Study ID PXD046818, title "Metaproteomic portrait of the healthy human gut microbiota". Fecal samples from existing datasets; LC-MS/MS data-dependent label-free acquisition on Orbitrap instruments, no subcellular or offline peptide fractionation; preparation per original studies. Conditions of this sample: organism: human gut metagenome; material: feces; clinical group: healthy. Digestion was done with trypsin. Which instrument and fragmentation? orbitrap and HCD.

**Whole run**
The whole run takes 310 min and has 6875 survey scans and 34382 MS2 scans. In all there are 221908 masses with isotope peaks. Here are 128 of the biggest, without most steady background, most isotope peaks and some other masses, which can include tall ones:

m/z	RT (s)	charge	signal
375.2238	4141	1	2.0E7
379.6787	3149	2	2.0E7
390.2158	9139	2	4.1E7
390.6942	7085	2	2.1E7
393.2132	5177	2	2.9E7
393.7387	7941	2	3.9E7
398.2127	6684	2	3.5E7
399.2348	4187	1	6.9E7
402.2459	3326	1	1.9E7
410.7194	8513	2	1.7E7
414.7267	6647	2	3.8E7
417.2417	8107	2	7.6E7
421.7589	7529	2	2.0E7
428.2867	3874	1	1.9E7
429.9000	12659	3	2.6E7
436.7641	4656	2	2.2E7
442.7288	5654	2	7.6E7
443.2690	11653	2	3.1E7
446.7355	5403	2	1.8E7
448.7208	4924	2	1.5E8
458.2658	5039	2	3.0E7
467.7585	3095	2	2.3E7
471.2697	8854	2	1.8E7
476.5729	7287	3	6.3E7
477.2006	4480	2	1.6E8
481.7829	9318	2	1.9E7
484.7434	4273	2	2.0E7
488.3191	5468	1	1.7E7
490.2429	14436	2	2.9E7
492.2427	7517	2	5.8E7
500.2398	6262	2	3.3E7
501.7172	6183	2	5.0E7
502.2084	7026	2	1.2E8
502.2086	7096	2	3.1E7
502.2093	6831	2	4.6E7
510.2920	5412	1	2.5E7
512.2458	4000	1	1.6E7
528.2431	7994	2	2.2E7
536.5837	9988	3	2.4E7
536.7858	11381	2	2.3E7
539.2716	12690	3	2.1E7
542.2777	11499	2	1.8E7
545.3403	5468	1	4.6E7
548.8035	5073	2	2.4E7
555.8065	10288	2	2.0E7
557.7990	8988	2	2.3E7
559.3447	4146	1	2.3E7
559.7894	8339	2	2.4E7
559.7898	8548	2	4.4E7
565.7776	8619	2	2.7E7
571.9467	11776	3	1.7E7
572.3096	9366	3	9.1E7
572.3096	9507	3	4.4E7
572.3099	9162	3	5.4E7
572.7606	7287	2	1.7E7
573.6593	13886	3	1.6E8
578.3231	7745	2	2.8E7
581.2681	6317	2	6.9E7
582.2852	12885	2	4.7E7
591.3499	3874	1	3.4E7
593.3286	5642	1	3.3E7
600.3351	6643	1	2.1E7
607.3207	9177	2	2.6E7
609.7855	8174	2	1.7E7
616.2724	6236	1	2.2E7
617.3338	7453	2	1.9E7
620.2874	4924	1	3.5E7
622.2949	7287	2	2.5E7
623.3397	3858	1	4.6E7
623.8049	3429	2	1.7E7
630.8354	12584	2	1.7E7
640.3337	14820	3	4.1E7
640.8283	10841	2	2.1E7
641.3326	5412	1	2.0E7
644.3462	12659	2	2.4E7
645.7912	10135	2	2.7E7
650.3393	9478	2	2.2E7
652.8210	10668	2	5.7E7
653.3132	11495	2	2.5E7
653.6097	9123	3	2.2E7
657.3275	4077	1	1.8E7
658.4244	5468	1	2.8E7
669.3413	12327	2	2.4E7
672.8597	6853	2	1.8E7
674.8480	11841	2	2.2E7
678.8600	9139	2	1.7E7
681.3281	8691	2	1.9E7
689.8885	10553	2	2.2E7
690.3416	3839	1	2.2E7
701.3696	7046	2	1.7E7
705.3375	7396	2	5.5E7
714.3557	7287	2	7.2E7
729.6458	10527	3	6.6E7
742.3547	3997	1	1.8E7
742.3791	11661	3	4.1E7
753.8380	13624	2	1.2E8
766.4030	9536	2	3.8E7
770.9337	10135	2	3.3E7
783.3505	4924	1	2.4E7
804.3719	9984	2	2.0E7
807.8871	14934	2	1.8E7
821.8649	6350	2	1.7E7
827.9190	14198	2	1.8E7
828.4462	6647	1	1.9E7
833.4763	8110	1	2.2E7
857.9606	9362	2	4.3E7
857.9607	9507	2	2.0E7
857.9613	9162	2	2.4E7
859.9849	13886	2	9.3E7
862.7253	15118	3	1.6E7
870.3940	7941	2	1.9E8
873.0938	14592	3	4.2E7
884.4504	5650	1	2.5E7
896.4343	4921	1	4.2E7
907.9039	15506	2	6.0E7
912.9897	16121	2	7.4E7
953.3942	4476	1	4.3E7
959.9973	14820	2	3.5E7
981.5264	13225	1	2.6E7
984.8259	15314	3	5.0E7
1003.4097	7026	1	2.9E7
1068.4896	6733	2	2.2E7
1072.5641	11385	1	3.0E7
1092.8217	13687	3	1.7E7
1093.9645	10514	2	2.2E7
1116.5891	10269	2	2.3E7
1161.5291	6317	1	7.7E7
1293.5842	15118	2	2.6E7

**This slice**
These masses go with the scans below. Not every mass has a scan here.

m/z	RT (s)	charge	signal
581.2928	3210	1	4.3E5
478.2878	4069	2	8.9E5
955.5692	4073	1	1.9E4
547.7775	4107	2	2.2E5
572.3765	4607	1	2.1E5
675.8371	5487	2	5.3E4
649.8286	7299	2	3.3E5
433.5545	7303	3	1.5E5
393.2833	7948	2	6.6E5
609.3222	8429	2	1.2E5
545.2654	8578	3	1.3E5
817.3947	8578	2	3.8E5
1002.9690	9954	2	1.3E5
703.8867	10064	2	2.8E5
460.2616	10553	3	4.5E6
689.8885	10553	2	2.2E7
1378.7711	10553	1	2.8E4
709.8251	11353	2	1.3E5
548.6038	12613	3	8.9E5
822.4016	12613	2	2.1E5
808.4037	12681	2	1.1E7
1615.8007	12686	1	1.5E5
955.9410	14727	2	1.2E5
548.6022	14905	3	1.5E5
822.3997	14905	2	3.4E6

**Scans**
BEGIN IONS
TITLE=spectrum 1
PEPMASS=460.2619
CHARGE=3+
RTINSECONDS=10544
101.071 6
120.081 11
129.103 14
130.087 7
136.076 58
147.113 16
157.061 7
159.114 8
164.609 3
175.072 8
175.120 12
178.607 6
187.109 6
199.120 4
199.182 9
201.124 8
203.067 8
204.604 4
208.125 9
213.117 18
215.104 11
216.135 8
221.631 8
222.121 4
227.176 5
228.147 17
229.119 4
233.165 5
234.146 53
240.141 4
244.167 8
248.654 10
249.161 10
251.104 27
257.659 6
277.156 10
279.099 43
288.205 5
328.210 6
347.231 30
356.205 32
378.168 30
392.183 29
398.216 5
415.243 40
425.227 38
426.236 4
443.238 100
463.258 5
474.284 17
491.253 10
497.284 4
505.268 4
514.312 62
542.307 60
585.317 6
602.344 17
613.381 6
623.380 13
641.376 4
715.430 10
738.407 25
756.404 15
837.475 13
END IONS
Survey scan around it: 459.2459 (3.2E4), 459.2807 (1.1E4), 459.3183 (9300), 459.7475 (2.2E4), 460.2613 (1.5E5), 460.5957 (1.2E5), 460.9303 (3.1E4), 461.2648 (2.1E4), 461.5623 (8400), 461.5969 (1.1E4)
Putative IDs:
1. RAQSVVDYLISK - very strong
Assigned peaks: 101.071 -> Imm-Q | 129.103 -> y1-H2O | 130.087 -> y1-NH3 | 136.076 -> Imm-Y | 147.113 -> y1 | 159.114 -> internal SV-CO | 178.607 -> b3++ | 187.109 -> internal SV | 199.182 -> internal LI-CO | 201.124 -> internal IS | 213.117 -> b4-H2O++ | 215.104 -> internal VD | 216.135 -> y2-H2O | 222.121 -> b4++ | 227.176 -> internal LI | 228.147 -> b2 | 234.146 -> y2 | 249.161 -> internal YL-CO | 251.104 -> internal DY-CO | 277.156 -> internal YL | 279.099 -> internal DY | 328.210 -> a3 | 347.231 -> y3 | 356.205 -> b3 | 378.168 -> internal VDY | 392.183 -> internal DYL | 415.243 -> a4 | 425.227 -> b4-H2O | 443.238 -> b4 | 491.253 -> internal VDYL | 505.268 -> internal DYLI | 514.312 -> a5 | 542.307 -> b5 | 613.381 -> a6 | 623.380 -> y5 | 641.376 -> b6 | 738.407 -> y6 | 756.404 -> b7 | 837.475 -> y7

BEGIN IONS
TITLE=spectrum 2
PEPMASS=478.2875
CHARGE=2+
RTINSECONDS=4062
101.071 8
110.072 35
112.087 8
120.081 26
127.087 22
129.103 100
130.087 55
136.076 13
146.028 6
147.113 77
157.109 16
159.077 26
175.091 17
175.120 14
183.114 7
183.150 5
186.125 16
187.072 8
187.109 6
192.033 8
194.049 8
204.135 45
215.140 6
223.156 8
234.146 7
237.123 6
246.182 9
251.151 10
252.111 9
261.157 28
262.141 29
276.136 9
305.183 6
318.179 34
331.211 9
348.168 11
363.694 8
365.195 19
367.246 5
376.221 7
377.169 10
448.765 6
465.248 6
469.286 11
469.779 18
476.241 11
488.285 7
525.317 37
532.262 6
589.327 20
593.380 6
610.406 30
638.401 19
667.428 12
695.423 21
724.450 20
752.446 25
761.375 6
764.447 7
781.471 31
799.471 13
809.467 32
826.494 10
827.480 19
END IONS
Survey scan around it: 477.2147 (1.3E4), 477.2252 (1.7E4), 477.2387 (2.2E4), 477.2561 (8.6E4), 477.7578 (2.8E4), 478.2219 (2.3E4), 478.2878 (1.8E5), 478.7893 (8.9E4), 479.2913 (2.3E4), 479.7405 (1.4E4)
Putative IDs:
1. RPITGLGGGK - very strong
Assigned peaks: 112.087 -> Imm-R-NH3 | 129.103 -> y1-H2O | 130.087 -> y1-NH3 | 147.113 -> y1 | 159.077 -> internal TG | 186.125 -> y2-H2O | 187.109 -> y2-NH3 | 204.135 -> y2 | 215.140 -> internal IT | 261.157 -> y3 | 318.179 -> y4 | 367.246 -> b3 | 469.286 -> precursor-H2O++ | 469.779 -> precursor-NH3++ | 488.285 -> y6 | 525.317 -> b5 | 589.327 -> y7 | 610.406 -> a6 | 638.401 -> b6 | 667.428 -> a7 | 695.423 -> b7 | 724.450 -> a8 | 752.446 -> b8 | 781.471 -> a9 | 799.471 -> y9 | 809.467 -> b9

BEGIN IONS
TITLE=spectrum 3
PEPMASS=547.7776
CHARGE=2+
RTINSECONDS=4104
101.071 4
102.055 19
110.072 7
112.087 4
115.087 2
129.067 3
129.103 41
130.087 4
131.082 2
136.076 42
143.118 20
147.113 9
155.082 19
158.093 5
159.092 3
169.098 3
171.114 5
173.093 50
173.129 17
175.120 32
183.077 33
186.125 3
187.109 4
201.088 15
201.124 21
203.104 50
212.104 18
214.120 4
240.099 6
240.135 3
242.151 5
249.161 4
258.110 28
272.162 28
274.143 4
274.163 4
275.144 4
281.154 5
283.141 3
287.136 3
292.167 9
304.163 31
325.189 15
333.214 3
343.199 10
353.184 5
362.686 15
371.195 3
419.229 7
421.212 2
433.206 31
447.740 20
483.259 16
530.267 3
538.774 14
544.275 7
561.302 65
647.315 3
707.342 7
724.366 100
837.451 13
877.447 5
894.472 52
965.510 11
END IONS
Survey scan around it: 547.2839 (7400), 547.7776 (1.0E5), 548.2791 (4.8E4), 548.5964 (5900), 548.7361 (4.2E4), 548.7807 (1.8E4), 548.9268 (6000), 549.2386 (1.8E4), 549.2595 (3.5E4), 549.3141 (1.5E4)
Putative IDs:
1. EAGLYKEER - very strong
Assigned peaks: 101.071 -> internal AG-CO | 102.055 -> a1 | 112.087 -> Imm-R-NH3 | 129.067 -> internal AG | 136.076 -> Imm-Y | 143.118 -> internal GL-CO | 158.093 -> y1-NH3 | 171.114 -> internal GL | 173.093 -> a2 | 175.120 -> y1 | 183.077 -> b2-H2O | 201.088 -> b2 | 240.099 -> b3-H2O | 242.151 -> internal AGL | 258.110 -> b3 | 281.154 -> y4++ | 287.136 -> y2-NH3 | 292.167 -> internal YK | 304.163 -> y2 | 343.199 -> a4 | 353.184 -> b4-H2O | 362.686 -> y5++ | 371.195 -> b4 | 419.229 -> y6++ | 421.212 -> internal YKE | 433.206 -> y3 | 447.740 -> y7++ | 483.259 -> y8++ | 538.774 -> precursor-H2O++ | 544.275 -> y4-NH3 | 561.302 -> y4 | 707.342 -> y5-NH3 | 724.366 -> y5 | 837.451 -> y6 | 877.447 -> y7-NH3 | 894.472 -> y7 | 965.510 -> y8

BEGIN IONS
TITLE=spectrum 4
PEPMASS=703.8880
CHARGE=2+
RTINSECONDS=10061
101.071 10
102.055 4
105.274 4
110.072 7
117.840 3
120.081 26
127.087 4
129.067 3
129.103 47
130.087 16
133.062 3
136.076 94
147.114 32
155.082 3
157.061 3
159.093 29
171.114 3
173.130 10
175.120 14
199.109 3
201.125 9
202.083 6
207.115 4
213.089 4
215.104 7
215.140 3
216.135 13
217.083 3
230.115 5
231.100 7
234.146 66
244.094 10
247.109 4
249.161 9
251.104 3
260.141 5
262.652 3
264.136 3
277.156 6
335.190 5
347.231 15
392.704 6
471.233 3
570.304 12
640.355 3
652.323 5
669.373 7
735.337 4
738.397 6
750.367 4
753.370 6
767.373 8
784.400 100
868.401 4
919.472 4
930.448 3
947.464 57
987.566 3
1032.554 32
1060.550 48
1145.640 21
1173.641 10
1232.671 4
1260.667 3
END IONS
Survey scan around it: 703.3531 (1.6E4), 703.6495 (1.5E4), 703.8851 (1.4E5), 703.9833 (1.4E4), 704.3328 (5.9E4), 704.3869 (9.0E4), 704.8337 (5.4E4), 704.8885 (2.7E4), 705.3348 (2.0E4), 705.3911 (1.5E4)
Relative to scan 1, the neutral mass is about 28.00 Da heavier. Recurring here: scan 1's y1, y2 and y3. Shifted by that mass: that scan's b4 to 471.233, b5 to 570.304, b6 to 669.373, b7 to 784.400.
Putative IDs:
1. RAQS(+27.99)VVDYLISK - moderate
2. (+27.99)-RAQSVVDYLISK - very weak
Positional isomers that this scan does not fully resolve.
Assigned peaks under the best match: 101.071 -> Imm-Q | 129.103 -> y1-H2O | 130.087 -> y1-NH3 | 136.076 -> Imm-Y | 147.114 -> y1 | 173.130 -> internal IS-CO | 201.125 -> internal IS | 215.104 -> internal S(+27.99)V | 216.135 -> y2-H2O | 234.146 -> y2 | 244.094 -> internal QS(+27.99) | 249.161 -> internal YL-CO | 277.156 -> internal YL | 335.190 -> b6++ | 347.231 -> y3 | 392.704 -> b7++ | 471.233 -> b4 | 570.304 -> b5 | 669.373 -> b6 | 767.373 -> b7-NH3 | 784.400 -> b7 | 919.472 -> a8 | 947.464 -> b8 | 1032.554 -> a9 | 1060.550 -> b9 | 1145.640 -> a10 | 1173.641 -> b10 | 1232.671 -> y11-H2O | 1260.667 -> b11

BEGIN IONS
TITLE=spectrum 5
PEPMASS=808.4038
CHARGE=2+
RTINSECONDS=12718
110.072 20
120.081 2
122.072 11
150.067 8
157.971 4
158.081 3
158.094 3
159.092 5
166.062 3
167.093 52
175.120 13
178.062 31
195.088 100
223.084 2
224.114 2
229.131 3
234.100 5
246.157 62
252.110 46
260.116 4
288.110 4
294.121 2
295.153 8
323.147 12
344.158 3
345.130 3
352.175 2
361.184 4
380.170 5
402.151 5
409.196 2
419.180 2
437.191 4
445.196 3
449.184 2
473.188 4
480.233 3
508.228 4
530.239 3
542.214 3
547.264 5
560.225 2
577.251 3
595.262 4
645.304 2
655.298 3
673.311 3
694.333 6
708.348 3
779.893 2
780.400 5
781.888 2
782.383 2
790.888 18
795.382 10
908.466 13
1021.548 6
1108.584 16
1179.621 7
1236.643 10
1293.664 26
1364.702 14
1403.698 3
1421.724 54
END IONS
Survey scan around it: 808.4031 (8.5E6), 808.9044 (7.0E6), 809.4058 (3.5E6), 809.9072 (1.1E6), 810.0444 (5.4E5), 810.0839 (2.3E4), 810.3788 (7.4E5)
Putative IDs:
1. GHGAGGASILTFWDAR - very strong
Assigned peaks: 110.072 -> Imm-H | 120.081 -> Imm-F | 158.094 -> y1-NH3 | 159.092 -> Imm-W | 167.093 -> a2 | 175.120 -> y1 | 195.088 -> b2 | 224.114 -> a3 | 229.131 -> y2-NH3 | 234.100 -> b3-H2O | 246.157 -> y2 | 252.110 -> b3 | 295.153 -> a4 | 323.147 -> b4 | 344.158 -> y3-NH3 | 352.175 -> a5 | 361.184 -> y3 | 380.170 -> b5 | 409.196 -> a6 | 419.180 -> b6-H2O | 437.191 -> b6 | 449.184 -> internal FWD | 480.233 -> a7 | 508.228 -> b7 | 530.239 -> y4-NH3 | 547.264 -> y4 | 577.251 -> b8-H2O | 595.262 -> b8 | 694.333 -> y5 | 708.348 -> b9 | 779.893 -> y15++ | 780.400 -> y15++ iso1 | 795.382 -> y6 | 908.466 -> y7 | 1021.548 -> y8 | 1108.584 -> y9 | 1179.621 -> y10 | 1236.643 -> y11 | 1293.664 -> y12 | 1364.702 -> y13 | 1421.724 -> y14

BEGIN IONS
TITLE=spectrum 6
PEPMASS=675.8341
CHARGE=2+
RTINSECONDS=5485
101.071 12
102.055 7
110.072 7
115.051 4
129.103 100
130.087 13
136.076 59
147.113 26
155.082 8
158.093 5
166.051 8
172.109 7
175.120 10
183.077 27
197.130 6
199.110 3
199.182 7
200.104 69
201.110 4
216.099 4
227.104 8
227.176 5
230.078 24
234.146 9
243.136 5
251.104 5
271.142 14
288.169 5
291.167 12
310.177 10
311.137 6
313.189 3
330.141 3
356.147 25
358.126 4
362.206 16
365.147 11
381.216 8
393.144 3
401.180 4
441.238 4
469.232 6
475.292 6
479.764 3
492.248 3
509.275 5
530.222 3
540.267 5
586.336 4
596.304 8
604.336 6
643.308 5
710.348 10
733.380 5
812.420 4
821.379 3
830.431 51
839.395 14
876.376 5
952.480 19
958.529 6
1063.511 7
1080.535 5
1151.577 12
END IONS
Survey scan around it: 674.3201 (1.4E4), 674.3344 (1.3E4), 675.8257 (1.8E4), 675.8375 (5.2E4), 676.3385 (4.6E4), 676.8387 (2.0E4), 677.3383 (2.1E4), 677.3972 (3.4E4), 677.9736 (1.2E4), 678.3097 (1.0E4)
Putative IDs:
1. GGDYKPEEIAGSK - very strong
Assigned peaks: 102.055 -> Imm-E | 115.051 -> b2 | 129.103 -> y1-H2O | 130.087 -> y1-NH3 | 136.076 -> Imm-Y | 147.113 -> y1 | 216.099 -> internal AGS | 230.078 -> b3 | 234.146 -> y2 | 291.167 -> y3 | 356.147 -> internal PEE | 362.206 -> y4 | 365.147 -> a4 | 393.144 -> b4 | 469.232 -> internal PEEI | 475.292 -> y5 | 479.764 -> y9++ | 540.267 -> internal PEEIA | 604.336 -> y6 | 733.380 -> y7 | 812.420 -> y8-H2O | 830.431 -> y8 | 876.376 -> b8 | 958.529 -> y9

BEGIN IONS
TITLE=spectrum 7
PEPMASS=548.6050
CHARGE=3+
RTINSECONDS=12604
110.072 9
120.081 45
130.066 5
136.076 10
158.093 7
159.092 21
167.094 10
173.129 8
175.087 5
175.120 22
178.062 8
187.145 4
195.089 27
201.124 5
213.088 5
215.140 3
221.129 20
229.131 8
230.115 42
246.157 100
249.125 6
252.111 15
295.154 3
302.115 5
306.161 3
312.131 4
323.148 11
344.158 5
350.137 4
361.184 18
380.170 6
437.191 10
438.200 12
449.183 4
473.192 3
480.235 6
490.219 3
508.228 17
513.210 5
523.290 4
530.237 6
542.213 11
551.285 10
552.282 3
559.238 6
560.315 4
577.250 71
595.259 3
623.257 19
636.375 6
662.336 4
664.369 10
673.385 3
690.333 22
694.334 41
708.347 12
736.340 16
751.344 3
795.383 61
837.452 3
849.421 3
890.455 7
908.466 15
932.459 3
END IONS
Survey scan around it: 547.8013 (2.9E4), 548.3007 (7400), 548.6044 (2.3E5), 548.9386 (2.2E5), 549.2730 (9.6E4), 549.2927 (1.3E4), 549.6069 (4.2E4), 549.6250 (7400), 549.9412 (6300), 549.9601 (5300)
Compared with scan 5, this peptide measures about 28.00 Da heavier. Recurring here: scan 5's b6, b7, y1, y2, y3, y5, y6 and y7. Moved by the same mass: that scan's b8 to 623.257, b9 to 736.340.
Putative IDs:
1. GHGAGGAS(+27.99)ILTFWDAR - strong
Assigned peaks: 110.072 -> Imm-H | 120.081 -> Imm-F | 158.093 -> y1-NH3 | 159.092 -> Imm-W | 167.094 -> a2 | 175.120 -> y1 | 187.145 -> internal LT-CO | 195.089 -> b2 | 215.140 -> internal LT | 221.129 -> internal TF-CO | 229.131 -> y2-NH3 | 246.157 -> y2 | 249.125 -> internal TF | 252.111 -> b3 | 295.154 -> a4 | 302.115 -> internal WD | 312.131 -> b8++ | 323.148 -> b4 | 344.158 -> y3-NH3 | 361.184 -> y3 | 380.170 -> b5 | 437.191 -> b6 | 449.183 -> internal FWD | 480.235 -> a7 | 490.219 -> b7-H2O | 508.228 -> b7 | 530.237 -> y4-NH3 | 595.259 -> a8 | 623.257 -> b8 | 694.334 -> y5 | 708.347 -> a9 | 736.340 -> b9 | 795.383 -> y6 | 849.421 -> b10 | 890.455 -> y7-H2O | 908.466 -> y7 | 932.459 -> b11-H2O

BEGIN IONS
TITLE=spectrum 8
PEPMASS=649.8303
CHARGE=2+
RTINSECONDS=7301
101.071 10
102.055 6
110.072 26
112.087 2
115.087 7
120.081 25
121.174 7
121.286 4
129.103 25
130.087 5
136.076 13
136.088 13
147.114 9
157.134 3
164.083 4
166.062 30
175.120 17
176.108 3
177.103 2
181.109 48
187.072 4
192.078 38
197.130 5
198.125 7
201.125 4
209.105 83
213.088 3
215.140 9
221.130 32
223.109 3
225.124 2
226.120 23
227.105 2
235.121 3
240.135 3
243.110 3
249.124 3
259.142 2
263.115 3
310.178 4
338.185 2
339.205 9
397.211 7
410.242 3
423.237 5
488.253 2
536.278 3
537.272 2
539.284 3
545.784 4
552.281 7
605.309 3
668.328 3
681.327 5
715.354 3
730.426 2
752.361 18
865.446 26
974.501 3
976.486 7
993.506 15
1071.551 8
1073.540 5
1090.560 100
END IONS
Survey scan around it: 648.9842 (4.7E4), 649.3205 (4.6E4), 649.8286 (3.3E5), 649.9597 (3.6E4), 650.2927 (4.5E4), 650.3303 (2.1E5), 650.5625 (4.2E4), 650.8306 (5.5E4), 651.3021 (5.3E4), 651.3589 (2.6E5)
Putative IDs:
1. AHPQLAEEFTR - very strong
Assigned peaks: 101.071 -> Imm-Q | 102.055 -> Imm-E | 110.072 -> Imm-H | 112.087 -> Imm-R-NH3 | 120.081 -> Imm-F | 175.120 -> y1 | 181.109 -> a2 | 198.125 -> internal PQ-CO | 209.105 -> b2 | 221.130 -> internal FT-CO | 226.120 -> internal PQ | 235.121 -> internal HP | 249.124 -> internal FT | 259.142 -> y2-NH3 | 339.205 -> internal PQL | 410.242 -> internal PQLA | 423.237 -> y3 | 488.253 -> y8-H2O++ | 537.272 -> y9-NH3++ | 539.284 -> internal PQLAE | 545.784 -> y9++ | 552.281 -> y4 | 605.309 -> y10-H2O++ | 668.328 -> internal PQLAEE | 681.327 -> y5 | 752.361 -> y6 | 865.446 -> y7 | 976.486 -> y8-NH3 | 993.506 -> y8 | 1073.540 -> y9-NH3 | 1090.560 -> y9

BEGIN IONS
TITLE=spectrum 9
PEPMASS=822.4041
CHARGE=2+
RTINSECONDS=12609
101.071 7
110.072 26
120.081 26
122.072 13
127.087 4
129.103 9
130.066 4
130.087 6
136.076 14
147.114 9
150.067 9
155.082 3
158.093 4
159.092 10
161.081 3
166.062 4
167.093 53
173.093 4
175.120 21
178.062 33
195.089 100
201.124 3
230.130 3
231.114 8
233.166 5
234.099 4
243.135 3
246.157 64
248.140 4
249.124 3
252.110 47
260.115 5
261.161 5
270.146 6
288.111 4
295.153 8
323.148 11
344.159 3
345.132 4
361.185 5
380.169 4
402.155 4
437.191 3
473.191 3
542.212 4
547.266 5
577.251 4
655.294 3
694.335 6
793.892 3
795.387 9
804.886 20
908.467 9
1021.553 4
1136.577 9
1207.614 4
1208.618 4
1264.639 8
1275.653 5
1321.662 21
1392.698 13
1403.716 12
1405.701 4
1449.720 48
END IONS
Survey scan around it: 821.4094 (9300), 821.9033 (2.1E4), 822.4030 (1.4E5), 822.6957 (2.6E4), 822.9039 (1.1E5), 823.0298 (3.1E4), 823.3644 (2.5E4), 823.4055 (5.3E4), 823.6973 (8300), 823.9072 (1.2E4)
The same neutral mass as scan 7, at another charge and at about the same time. Recurring here: that scan's b5, b6, y1, y2, y3, y5, y6 and y7.
Putative IDs:
1. GHGAGGAS(+27.99)ILTFWDAR - strong
Assigned peaks: 110.072 -> Imm-H | 120.081 -> Imm-F | 158.093 -> y1-NH3 | 159.092 -> Imm-W | 167.093 -> a2 | 175.120 -> y1 | 195.089 -> b2 | 231.114 -> internal TF-H2O | 234.099 -> b3-H2O | 246.157 -> y2 | 249.124 -> internal TF | 252.110 -> b3 | 295.153 -> a4 | 323.148 -> b4 | 344.159 -> y3-NH3 | 361.185 -> y3 | 380.169 -> b5 | 437.191 -> b6 | 547.266 -> y4 | 694.335 -> y5 | 793.892 -> y15++ | 795.387 -> y6 | 908.467 -> y7 | 1021.553 -> y8 | 1136.577 -> y9 | 1207.614 -> y10 | 1208.618 -> y10 iso1 | 1264.639 -> y11 | 1321.662 -> y12 | 1392.698 -> y13 | 1449.720 -> y14

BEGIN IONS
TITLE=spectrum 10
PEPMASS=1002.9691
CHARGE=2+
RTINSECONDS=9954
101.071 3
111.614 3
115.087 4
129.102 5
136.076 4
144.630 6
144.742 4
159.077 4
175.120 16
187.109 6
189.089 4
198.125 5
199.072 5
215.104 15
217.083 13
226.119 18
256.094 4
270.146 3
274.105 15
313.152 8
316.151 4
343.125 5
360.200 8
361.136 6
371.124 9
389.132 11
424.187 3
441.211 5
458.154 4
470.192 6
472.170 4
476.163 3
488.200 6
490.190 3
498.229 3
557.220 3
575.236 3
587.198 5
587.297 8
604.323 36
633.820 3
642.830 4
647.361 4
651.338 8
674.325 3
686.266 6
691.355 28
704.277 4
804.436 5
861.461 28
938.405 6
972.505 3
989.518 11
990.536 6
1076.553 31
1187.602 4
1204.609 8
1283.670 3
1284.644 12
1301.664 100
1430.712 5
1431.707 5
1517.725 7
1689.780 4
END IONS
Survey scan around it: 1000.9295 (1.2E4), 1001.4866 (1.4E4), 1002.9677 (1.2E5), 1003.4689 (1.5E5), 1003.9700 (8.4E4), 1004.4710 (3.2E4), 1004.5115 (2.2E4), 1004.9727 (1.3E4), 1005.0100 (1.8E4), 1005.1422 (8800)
Putative IDs:
1. VDTGDSEPQSQGLSPFGQR - very strong
Assigned peaks: 101.071 -> Imm-Q | 159.077 -> internal TG | 175.120 -> y1 | 187.109 -> a2 | 189.089 -> internal DT-CO | 198.125 -> internal PQ-CO | 199.072 -> internal DT-H2O | 215.104 -> b2 | 217.083 -> internal DT | 226.119 -> internal PQ | 256.094 -> internal DTG-H2O | 274.105 -> internal DTG | 313.152 -> internal PQS | 316.151 -> b3 | 360.200 -> y3 | 361.136 -> internal TGDS | 389.132 -> internal DTGD | 441.211 -> internal PQSQ | 470.192 -> b5-H2O | 488.200 -> b5 | 557.220 -> b6-H2O | 575.236 -> b6 | 587.297 -> y5-NH3 | 604.323 -> y5 | 651.338 -> y12++ | 674.325 -> y6-NH3 | 686.266 -> b7-H2O | 691.355 -> y6 | 704.277 -> b7 | 804.436 -> y7 | 861.461 -> y8 | 989.518 -> y9 | 1076.553 -> y10 | 1204.609 -> y11 | 1284.644 -> y12-NH3 | 1301.664 -> y12 | 1430.712 -> y13 | 1431.707 -> y13 iso1 | 1689.780 -> y16

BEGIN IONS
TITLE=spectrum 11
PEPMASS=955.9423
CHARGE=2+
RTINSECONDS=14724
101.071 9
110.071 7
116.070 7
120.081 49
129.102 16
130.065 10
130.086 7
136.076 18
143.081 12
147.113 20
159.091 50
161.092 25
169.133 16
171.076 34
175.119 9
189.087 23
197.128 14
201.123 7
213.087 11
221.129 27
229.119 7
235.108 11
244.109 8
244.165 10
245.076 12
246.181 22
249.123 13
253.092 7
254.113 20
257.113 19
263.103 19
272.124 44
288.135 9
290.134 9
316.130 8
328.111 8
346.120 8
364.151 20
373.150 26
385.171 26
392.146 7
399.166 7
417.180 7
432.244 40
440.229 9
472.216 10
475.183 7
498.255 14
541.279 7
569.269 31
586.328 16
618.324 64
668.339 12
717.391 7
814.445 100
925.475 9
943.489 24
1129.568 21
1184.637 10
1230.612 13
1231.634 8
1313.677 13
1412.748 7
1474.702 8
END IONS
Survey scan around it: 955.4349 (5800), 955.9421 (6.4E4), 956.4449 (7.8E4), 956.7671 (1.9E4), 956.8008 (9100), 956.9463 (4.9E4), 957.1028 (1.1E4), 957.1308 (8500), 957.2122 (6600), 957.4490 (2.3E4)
Putative IDs:
1. TSTFDETWEPVWGEVK - very strong
Assigned peaks: 120.081 -> Imm-F | 129.102 -> y1-H2O | 130.086 -> y1-NH3 | 147.113 -> y1 | 159.091 -> Imm-W | 161.092 -> a2 | 169.133 -> internal PV-CO | 171.076 -> b2-H2O | 189.087 -> b2 | 197.128 -> internal PV | 201.123 -> internal EV-CO | 221.129 -> internal TF-CO | 229.119 -> internal EV | 235.108 -> internal FD-CO | 244.109 -> internal WG | 245.076 -> internal DE | 246.181 -> y2 | 249.123 -> internal TF | 263.103 -> internal FD | 272.124 -> b3-H2O | 288.135 -> internal TW | 290.134 -> b3 | 316.130 -> internal WE | 364.151 -> internal TFD | 373.150 -> internal WGE | 392.146 -> internal FDE | 432.244 -> y4 | 440.229 -> internal PVWG | 472.216 -> internal VWGE | 569.269 -> internal PVWGE | 618.324 -> y5 | 668.339 -> internal PVWGEV | 717.391 -> y6 | 814.445 -> y7 | 925.475 -> y8-H2O | 943.489 -> y8 | 1129.568 -> y9 | 1230.612 -> y10

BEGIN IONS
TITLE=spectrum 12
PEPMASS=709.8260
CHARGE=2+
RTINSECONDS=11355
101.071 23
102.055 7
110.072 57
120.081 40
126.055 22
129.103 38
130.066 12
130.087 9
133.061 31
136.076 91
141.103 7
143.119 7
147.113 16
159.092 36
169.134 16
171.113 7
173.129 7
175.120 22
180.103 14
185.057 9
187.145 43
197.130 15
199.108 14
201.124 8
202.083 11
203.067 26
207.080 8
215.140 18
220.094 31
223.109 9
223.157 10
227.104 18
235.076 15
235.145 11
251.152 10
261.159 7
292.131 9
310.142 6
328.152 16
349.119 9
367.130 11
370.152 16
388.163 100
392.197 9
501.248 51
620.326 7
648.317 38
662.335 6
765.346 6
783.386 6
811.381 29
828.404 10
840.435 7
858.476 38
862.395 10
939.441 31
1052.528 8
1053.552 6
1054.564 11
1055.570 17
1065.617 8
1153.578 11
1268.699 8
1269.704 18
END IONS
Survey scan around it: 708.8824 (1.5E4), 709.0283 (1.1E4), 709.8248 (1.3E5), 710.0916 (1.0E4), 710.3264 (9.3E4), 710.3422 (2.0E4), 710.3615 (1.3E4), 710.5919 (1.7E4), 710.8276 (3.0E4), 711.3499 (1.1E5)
Putative IDs:
1. SYHIFYQIM(+15.99)SN - very strong
Assigned peaks: 101.071 -> Imm-Q | 110.072 -> Imm-H | 120.081 -> Imm-F | 133.061 -> y1 | 136.076 -> Imm-Y | 202.083 -> y2-H2O | 203.067 -> y2-NH3 | 207.080 -> internal M(+15.99)S-CO | 220.094 -> y2 | 223.109 -> a2 | 223.157 -> internal HI-CO | 235.076 -> internal M(+15.99)S | 251.152 -> internal HI | 261.159 -> internal IF | 292.131 -> internal YQ | 349.119 -> y3-H2O | 367.130 -> y3 | 370.152 -> b3-H2O | 388.163 -> b3 | 501.248 -> b4 | 620.326 -> a5 | 648.317 -> b5 | 783.386 -> a6 | 811.381 -> b6 | 939.441 -> b7 | 1052.528 -> b8

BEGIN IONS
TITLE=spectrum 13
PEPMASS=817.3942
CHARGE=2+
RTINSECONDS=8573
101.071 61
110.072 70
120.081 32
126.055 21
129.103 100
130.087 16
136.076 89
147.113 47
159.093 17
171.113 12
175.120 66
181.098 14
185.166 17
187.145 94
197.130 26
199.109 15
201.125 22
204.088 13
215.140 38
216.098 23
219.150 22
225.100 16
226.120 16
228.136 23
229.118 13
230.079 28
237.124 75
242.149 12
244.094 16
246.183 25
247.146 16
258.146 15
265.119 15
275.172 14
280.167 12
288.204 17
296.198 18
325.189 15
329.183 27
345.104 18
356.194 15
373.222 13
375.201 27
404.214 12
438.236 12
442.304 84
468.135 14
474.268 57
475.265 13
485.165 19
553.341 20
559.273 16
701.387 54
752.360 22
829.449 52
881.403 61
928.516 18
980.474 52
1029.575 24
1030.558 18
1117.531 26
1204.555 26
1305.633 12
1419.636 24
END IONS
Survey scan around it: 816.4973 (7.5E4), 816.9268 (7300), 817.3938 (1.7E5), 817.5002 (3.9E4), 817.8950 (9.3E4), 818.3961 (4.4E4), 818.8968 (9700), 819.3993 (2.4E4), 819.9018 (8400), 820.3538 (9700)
Putative IDs:
1. TINTSHVEYDTPTR - very strong
Assigned peaks: 110.072 -> Imm-H | 136.076 -> Imm-Y | 175.120 -> y1 | 187.145 -> a2 | 197.130 -> b2-H2O | 215.140 -> b2 | 329.183 -> b3 | 356.194 -> y3-NH3 | 373.222 -> y3 | 474.268 -> y4 | 559.273 -> y9++ | 752.360 -> y6 | 881.403 -> y7 | 980.474 -> y8 | 1117.531 -> y9 | 1204.555 -> y10 | 1419.636 -> y12

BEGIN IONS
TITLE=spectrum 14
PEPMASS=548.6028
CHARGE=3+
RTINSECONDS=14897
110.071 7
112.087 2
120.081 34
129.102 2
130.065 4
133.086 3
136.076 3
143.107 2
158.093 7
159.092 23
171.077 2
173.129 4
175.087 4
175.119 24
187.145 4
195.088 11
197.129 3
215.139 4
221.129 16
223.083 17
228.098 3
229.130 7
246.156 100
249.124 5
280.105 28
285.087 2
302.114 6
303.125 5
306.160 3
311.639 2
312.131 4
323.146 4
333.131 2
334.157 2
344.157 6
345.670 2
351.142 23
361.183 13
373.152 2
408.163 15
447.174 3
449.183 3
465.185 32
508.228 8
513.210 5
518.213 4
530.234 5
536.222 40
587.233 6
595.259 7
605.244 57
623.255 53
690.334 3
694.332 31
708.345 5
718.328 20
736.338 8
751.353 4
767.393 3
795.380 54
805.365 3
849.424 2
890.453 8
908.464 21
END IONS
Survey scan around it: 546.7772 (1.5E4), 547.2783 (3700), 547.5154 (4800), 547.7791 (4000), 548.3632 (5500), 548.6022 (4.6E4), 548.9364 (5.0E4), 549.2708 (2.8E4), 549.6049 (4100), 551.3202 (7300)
The same precursor as scan 7, but 38 min later. A modification may sit on another residue here, which would move the fragments between the two sites. Recurring here: scan 7's b9, b10, y1, y2, y3, y5, y6 and y7.
Putative IDs:
1. (+27.99)-GHGAGGASILTFWDAR - strong
Assigned peaks: 110.071 -> Imm-H | 112.087 -> Imm-R-NH3 | 120.081 -> Imm-F | 158.093 -> y1-NH3 | 159.092 -> Imm-W | 175.119 -> y1 | 187.145 -> internal LT-CO | 195.088 -> a2 | 197.129 -> internal LT-H2O | 215.139 -> internal LT | 221.129 -> internal TF-CO | 223.083 -> b2 | 229.130 -> y2-NH3 | 246.156 -> y2 | 249.124 -> internal TF | 280.105 -> b3 | 302.114 -> internal WD | 303.125 -> b8-H2O++ | 306.160 -> internal FW-CO | 312.131 -> b8++ | 323.146 -> a4 | 333.131 -> b4-H2O | 334.157 -> internal FW | 344.157 -> y3-NH3 | 351.142 -> b4 | 361.183 -> y3 | 373.152 -> internal WDA | 408.163 -> b5 | 447.174 -> b6-H2O | 449.183 -> internal FWD | 465.185 -> b6 | 508.228 -> a7 | 518.213 -> b7-H2O | 530.234 -> y4-NH3 | 536.222 -> b7 | 595.259 -> a8 | 605.244 -> b8-H2O | 623.255 -> b8 | 694.332 -> y5 | 708.345 -> a9 | 718.328 -> b9-H2O | 736.338 -> b9 | 795.380 -> y6 | 849.424 -> b10 | 890.453 -> y7-H2O | 908.464 -> y7

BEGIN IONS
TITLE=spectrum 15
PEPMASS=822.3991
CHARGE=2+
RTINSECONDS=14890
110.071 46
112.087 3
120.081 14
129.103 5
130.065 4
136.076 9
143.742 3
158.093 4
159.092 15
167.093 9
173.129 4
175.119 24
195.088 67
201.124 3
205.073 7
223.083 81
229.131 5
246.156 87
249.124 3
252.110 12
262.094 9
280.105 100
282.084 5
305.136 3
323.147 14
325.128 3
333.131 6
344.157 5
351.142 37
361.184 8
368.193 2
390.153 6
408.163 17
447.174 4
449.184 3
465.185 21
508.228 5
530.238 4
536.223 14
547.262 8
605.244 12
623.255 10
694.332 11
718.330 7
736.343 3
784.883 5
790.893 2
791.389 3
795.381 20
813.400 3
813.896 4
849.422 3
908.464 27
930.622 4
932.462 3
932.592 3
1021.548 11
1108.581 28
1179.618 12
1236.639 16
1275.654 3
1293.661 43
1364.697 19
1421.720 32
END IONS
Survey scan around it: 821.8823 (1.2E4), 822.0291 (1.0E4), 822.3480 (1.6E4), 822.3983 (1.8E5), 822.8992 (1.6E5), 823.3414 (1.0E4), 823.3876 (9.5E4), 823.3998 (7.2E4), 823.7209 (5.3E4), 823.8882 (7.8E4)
The same neutral mass as scan 14, in a different charge state and at about the same time. The peaks in common include scan 14's b9, b10, y1, y2, y3, y5, y6 and y7.
Putative IDs:
1. (+27.99)-GHGAGGASILTFWDAR - strong
Assigned peaks: 110.071 -> Imm-H | 112.087 -> Imm-R-NH3 | 120.081 -> Imm-F | 158.093 -> y1-NH3 | 159.092 -> Imm-W | 173.129 -> internal SI-CO | 175.119 -> y1 | 195.088 -> a2 | 201.124 -> internal SI | 205.073 -> b2-H2O | 223.083 -> b2 | 229.131 -> y2-NH3 | 246.156 -> y2 | 249.124 -> internal TF | 252.110 -> a3 | 262.094 -> b3-H2O | 280.105 -> b3 | 323.147 -> a4 | 333.131 -> b4-H2O | 344.157 -> y3-NH3 | 351.142 -> b4 | 361.184 -> y3 | 390.153 -> b5-H2O | 408.163 -> b5 | 447.174 -> b6-H2O | 449.184 -> internal FWD | 465.185 -> b6 | 508.228 -> a7 | 530.238 -> y4-NH3 | 536.223 -> b7 | 547.262 -> y4 | 605.244 -> b8-H2O | 623.255 -> b8 | 694.332 -> y5 | 718.330 -> b9-H2O | 736.343 -> b9 | 795.381 -> y6 | 813.400 -> precursor-H2O++ | 813.896 -> precursor-NH3++ | 849.422 -> b10 | 908.464 -> y7 | 932.462 -> b11-H2O | 1021.548 -> y8 | 1108.581 -> y9 | 1179.618 -> y10 | 1236.639 -> y11 | 1275.654 -> y12-H2O | 1293.661 -> y12 | 1364.697 -> y13 | 1421.720 -> y14

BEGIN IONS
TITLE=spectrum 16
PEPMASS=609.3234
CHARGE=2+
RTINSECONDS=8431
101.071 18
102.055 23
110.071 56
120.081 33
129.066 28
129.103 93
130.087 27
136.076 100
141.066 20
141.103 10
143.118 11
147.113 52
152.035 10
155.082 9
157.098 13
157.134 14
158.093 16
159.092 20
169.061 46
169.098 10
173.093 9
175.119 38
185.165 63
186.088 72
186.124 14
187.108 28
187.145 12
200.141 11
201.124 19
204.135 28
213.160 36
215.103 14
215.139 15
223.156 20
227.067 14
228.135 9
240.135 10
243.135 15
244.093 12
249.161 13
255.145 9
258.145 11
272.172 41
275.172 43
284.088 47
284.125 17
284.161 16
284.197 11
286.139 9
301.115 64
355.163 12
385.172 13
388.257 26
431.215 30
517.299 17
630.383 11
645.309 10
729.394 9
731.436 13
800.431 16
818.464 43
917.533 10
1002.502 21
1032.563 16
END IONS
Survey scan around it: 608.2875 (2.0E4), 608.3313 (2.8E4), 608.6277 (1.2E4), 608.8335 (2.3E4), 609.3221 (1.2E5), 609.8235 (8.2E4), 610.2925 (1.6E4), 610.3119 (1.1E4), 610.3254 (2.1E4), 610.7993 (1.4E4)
Putative IDs:
1. GQDVSTLEIAGK - very strong
Assigned peaks: 101.071 -> Imm-Q | 102.055 -> Imm-E | 129.103 -> y1-H2O | 130.087 -> y1-NH3 | 147.113 -> y1 | 158.093 -> a2 | 169.061 -> b2-NH3 | 186.088 -> b2 | 186.124 -> y2-H2O | 187.108 -> y2-NH3 | 204.135 -> y2 | 258.145 -> y3-NH3 | 275.172 -> y3 | 284.088 -> b3-NH3 | 301.115 -> b3 | 388.257 -> y4 | 431.215 -> internal STLE | 517.299 -> y5 | 630.383 -> y6 | 731.436 -> y7 | 818.464 -> y8 | 917.533 -> y9 | 1032.563 -> y10

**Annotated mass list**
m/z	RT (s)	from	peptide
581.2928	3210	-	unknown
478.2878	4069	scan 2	RPITGLGGGK
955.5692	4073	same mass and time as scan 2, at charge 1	RPITGLGGGK
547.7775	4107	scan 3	EAGLYKEER
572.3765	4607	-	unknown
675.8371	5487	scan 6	GGDYKPEEIAGSK
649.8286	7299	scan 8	AHPQLAEEFTR
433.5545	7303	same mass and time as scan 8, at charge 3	AHPQLAEEFTR
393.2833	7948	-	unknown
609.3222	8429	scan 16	GQDVSTLEIAGK
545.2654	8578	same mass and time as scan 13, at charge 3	TINTSHVEYDTPTR
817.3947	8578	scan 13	TINTSHVEYDTPTR
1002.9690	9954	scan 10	VDTGDSEPQSQGLSPFGQR
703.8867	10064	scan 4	RAQS(+27.99)VVDYLISK (uncertain)
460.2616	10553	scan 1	RAQSVVDYLISK
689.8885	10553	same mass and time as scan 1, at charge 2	RAQSVVDYLISK
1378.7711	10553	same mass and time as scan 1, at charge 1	RAQSVVDYLISK
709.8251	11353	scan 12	SYHIFYQIM(+15.99)SN
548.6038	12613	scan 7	GHGAGGAS(+27.99)ILTFWDAR
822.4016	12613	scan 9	GHGAGGAS(+27.99)ILTFWDAR
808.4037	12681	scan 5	GHGAGGASILTFWDAR
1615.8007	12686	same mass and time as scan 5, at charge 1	GHGAGGASILTFWDAR
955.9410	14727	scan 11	TSTFDETWEPVWGEVK
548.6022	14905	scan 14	(+27.99)-GHGAGGASILTFWDAR
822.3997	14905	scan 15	(+27.99)-GHGAGGASILTFWDAR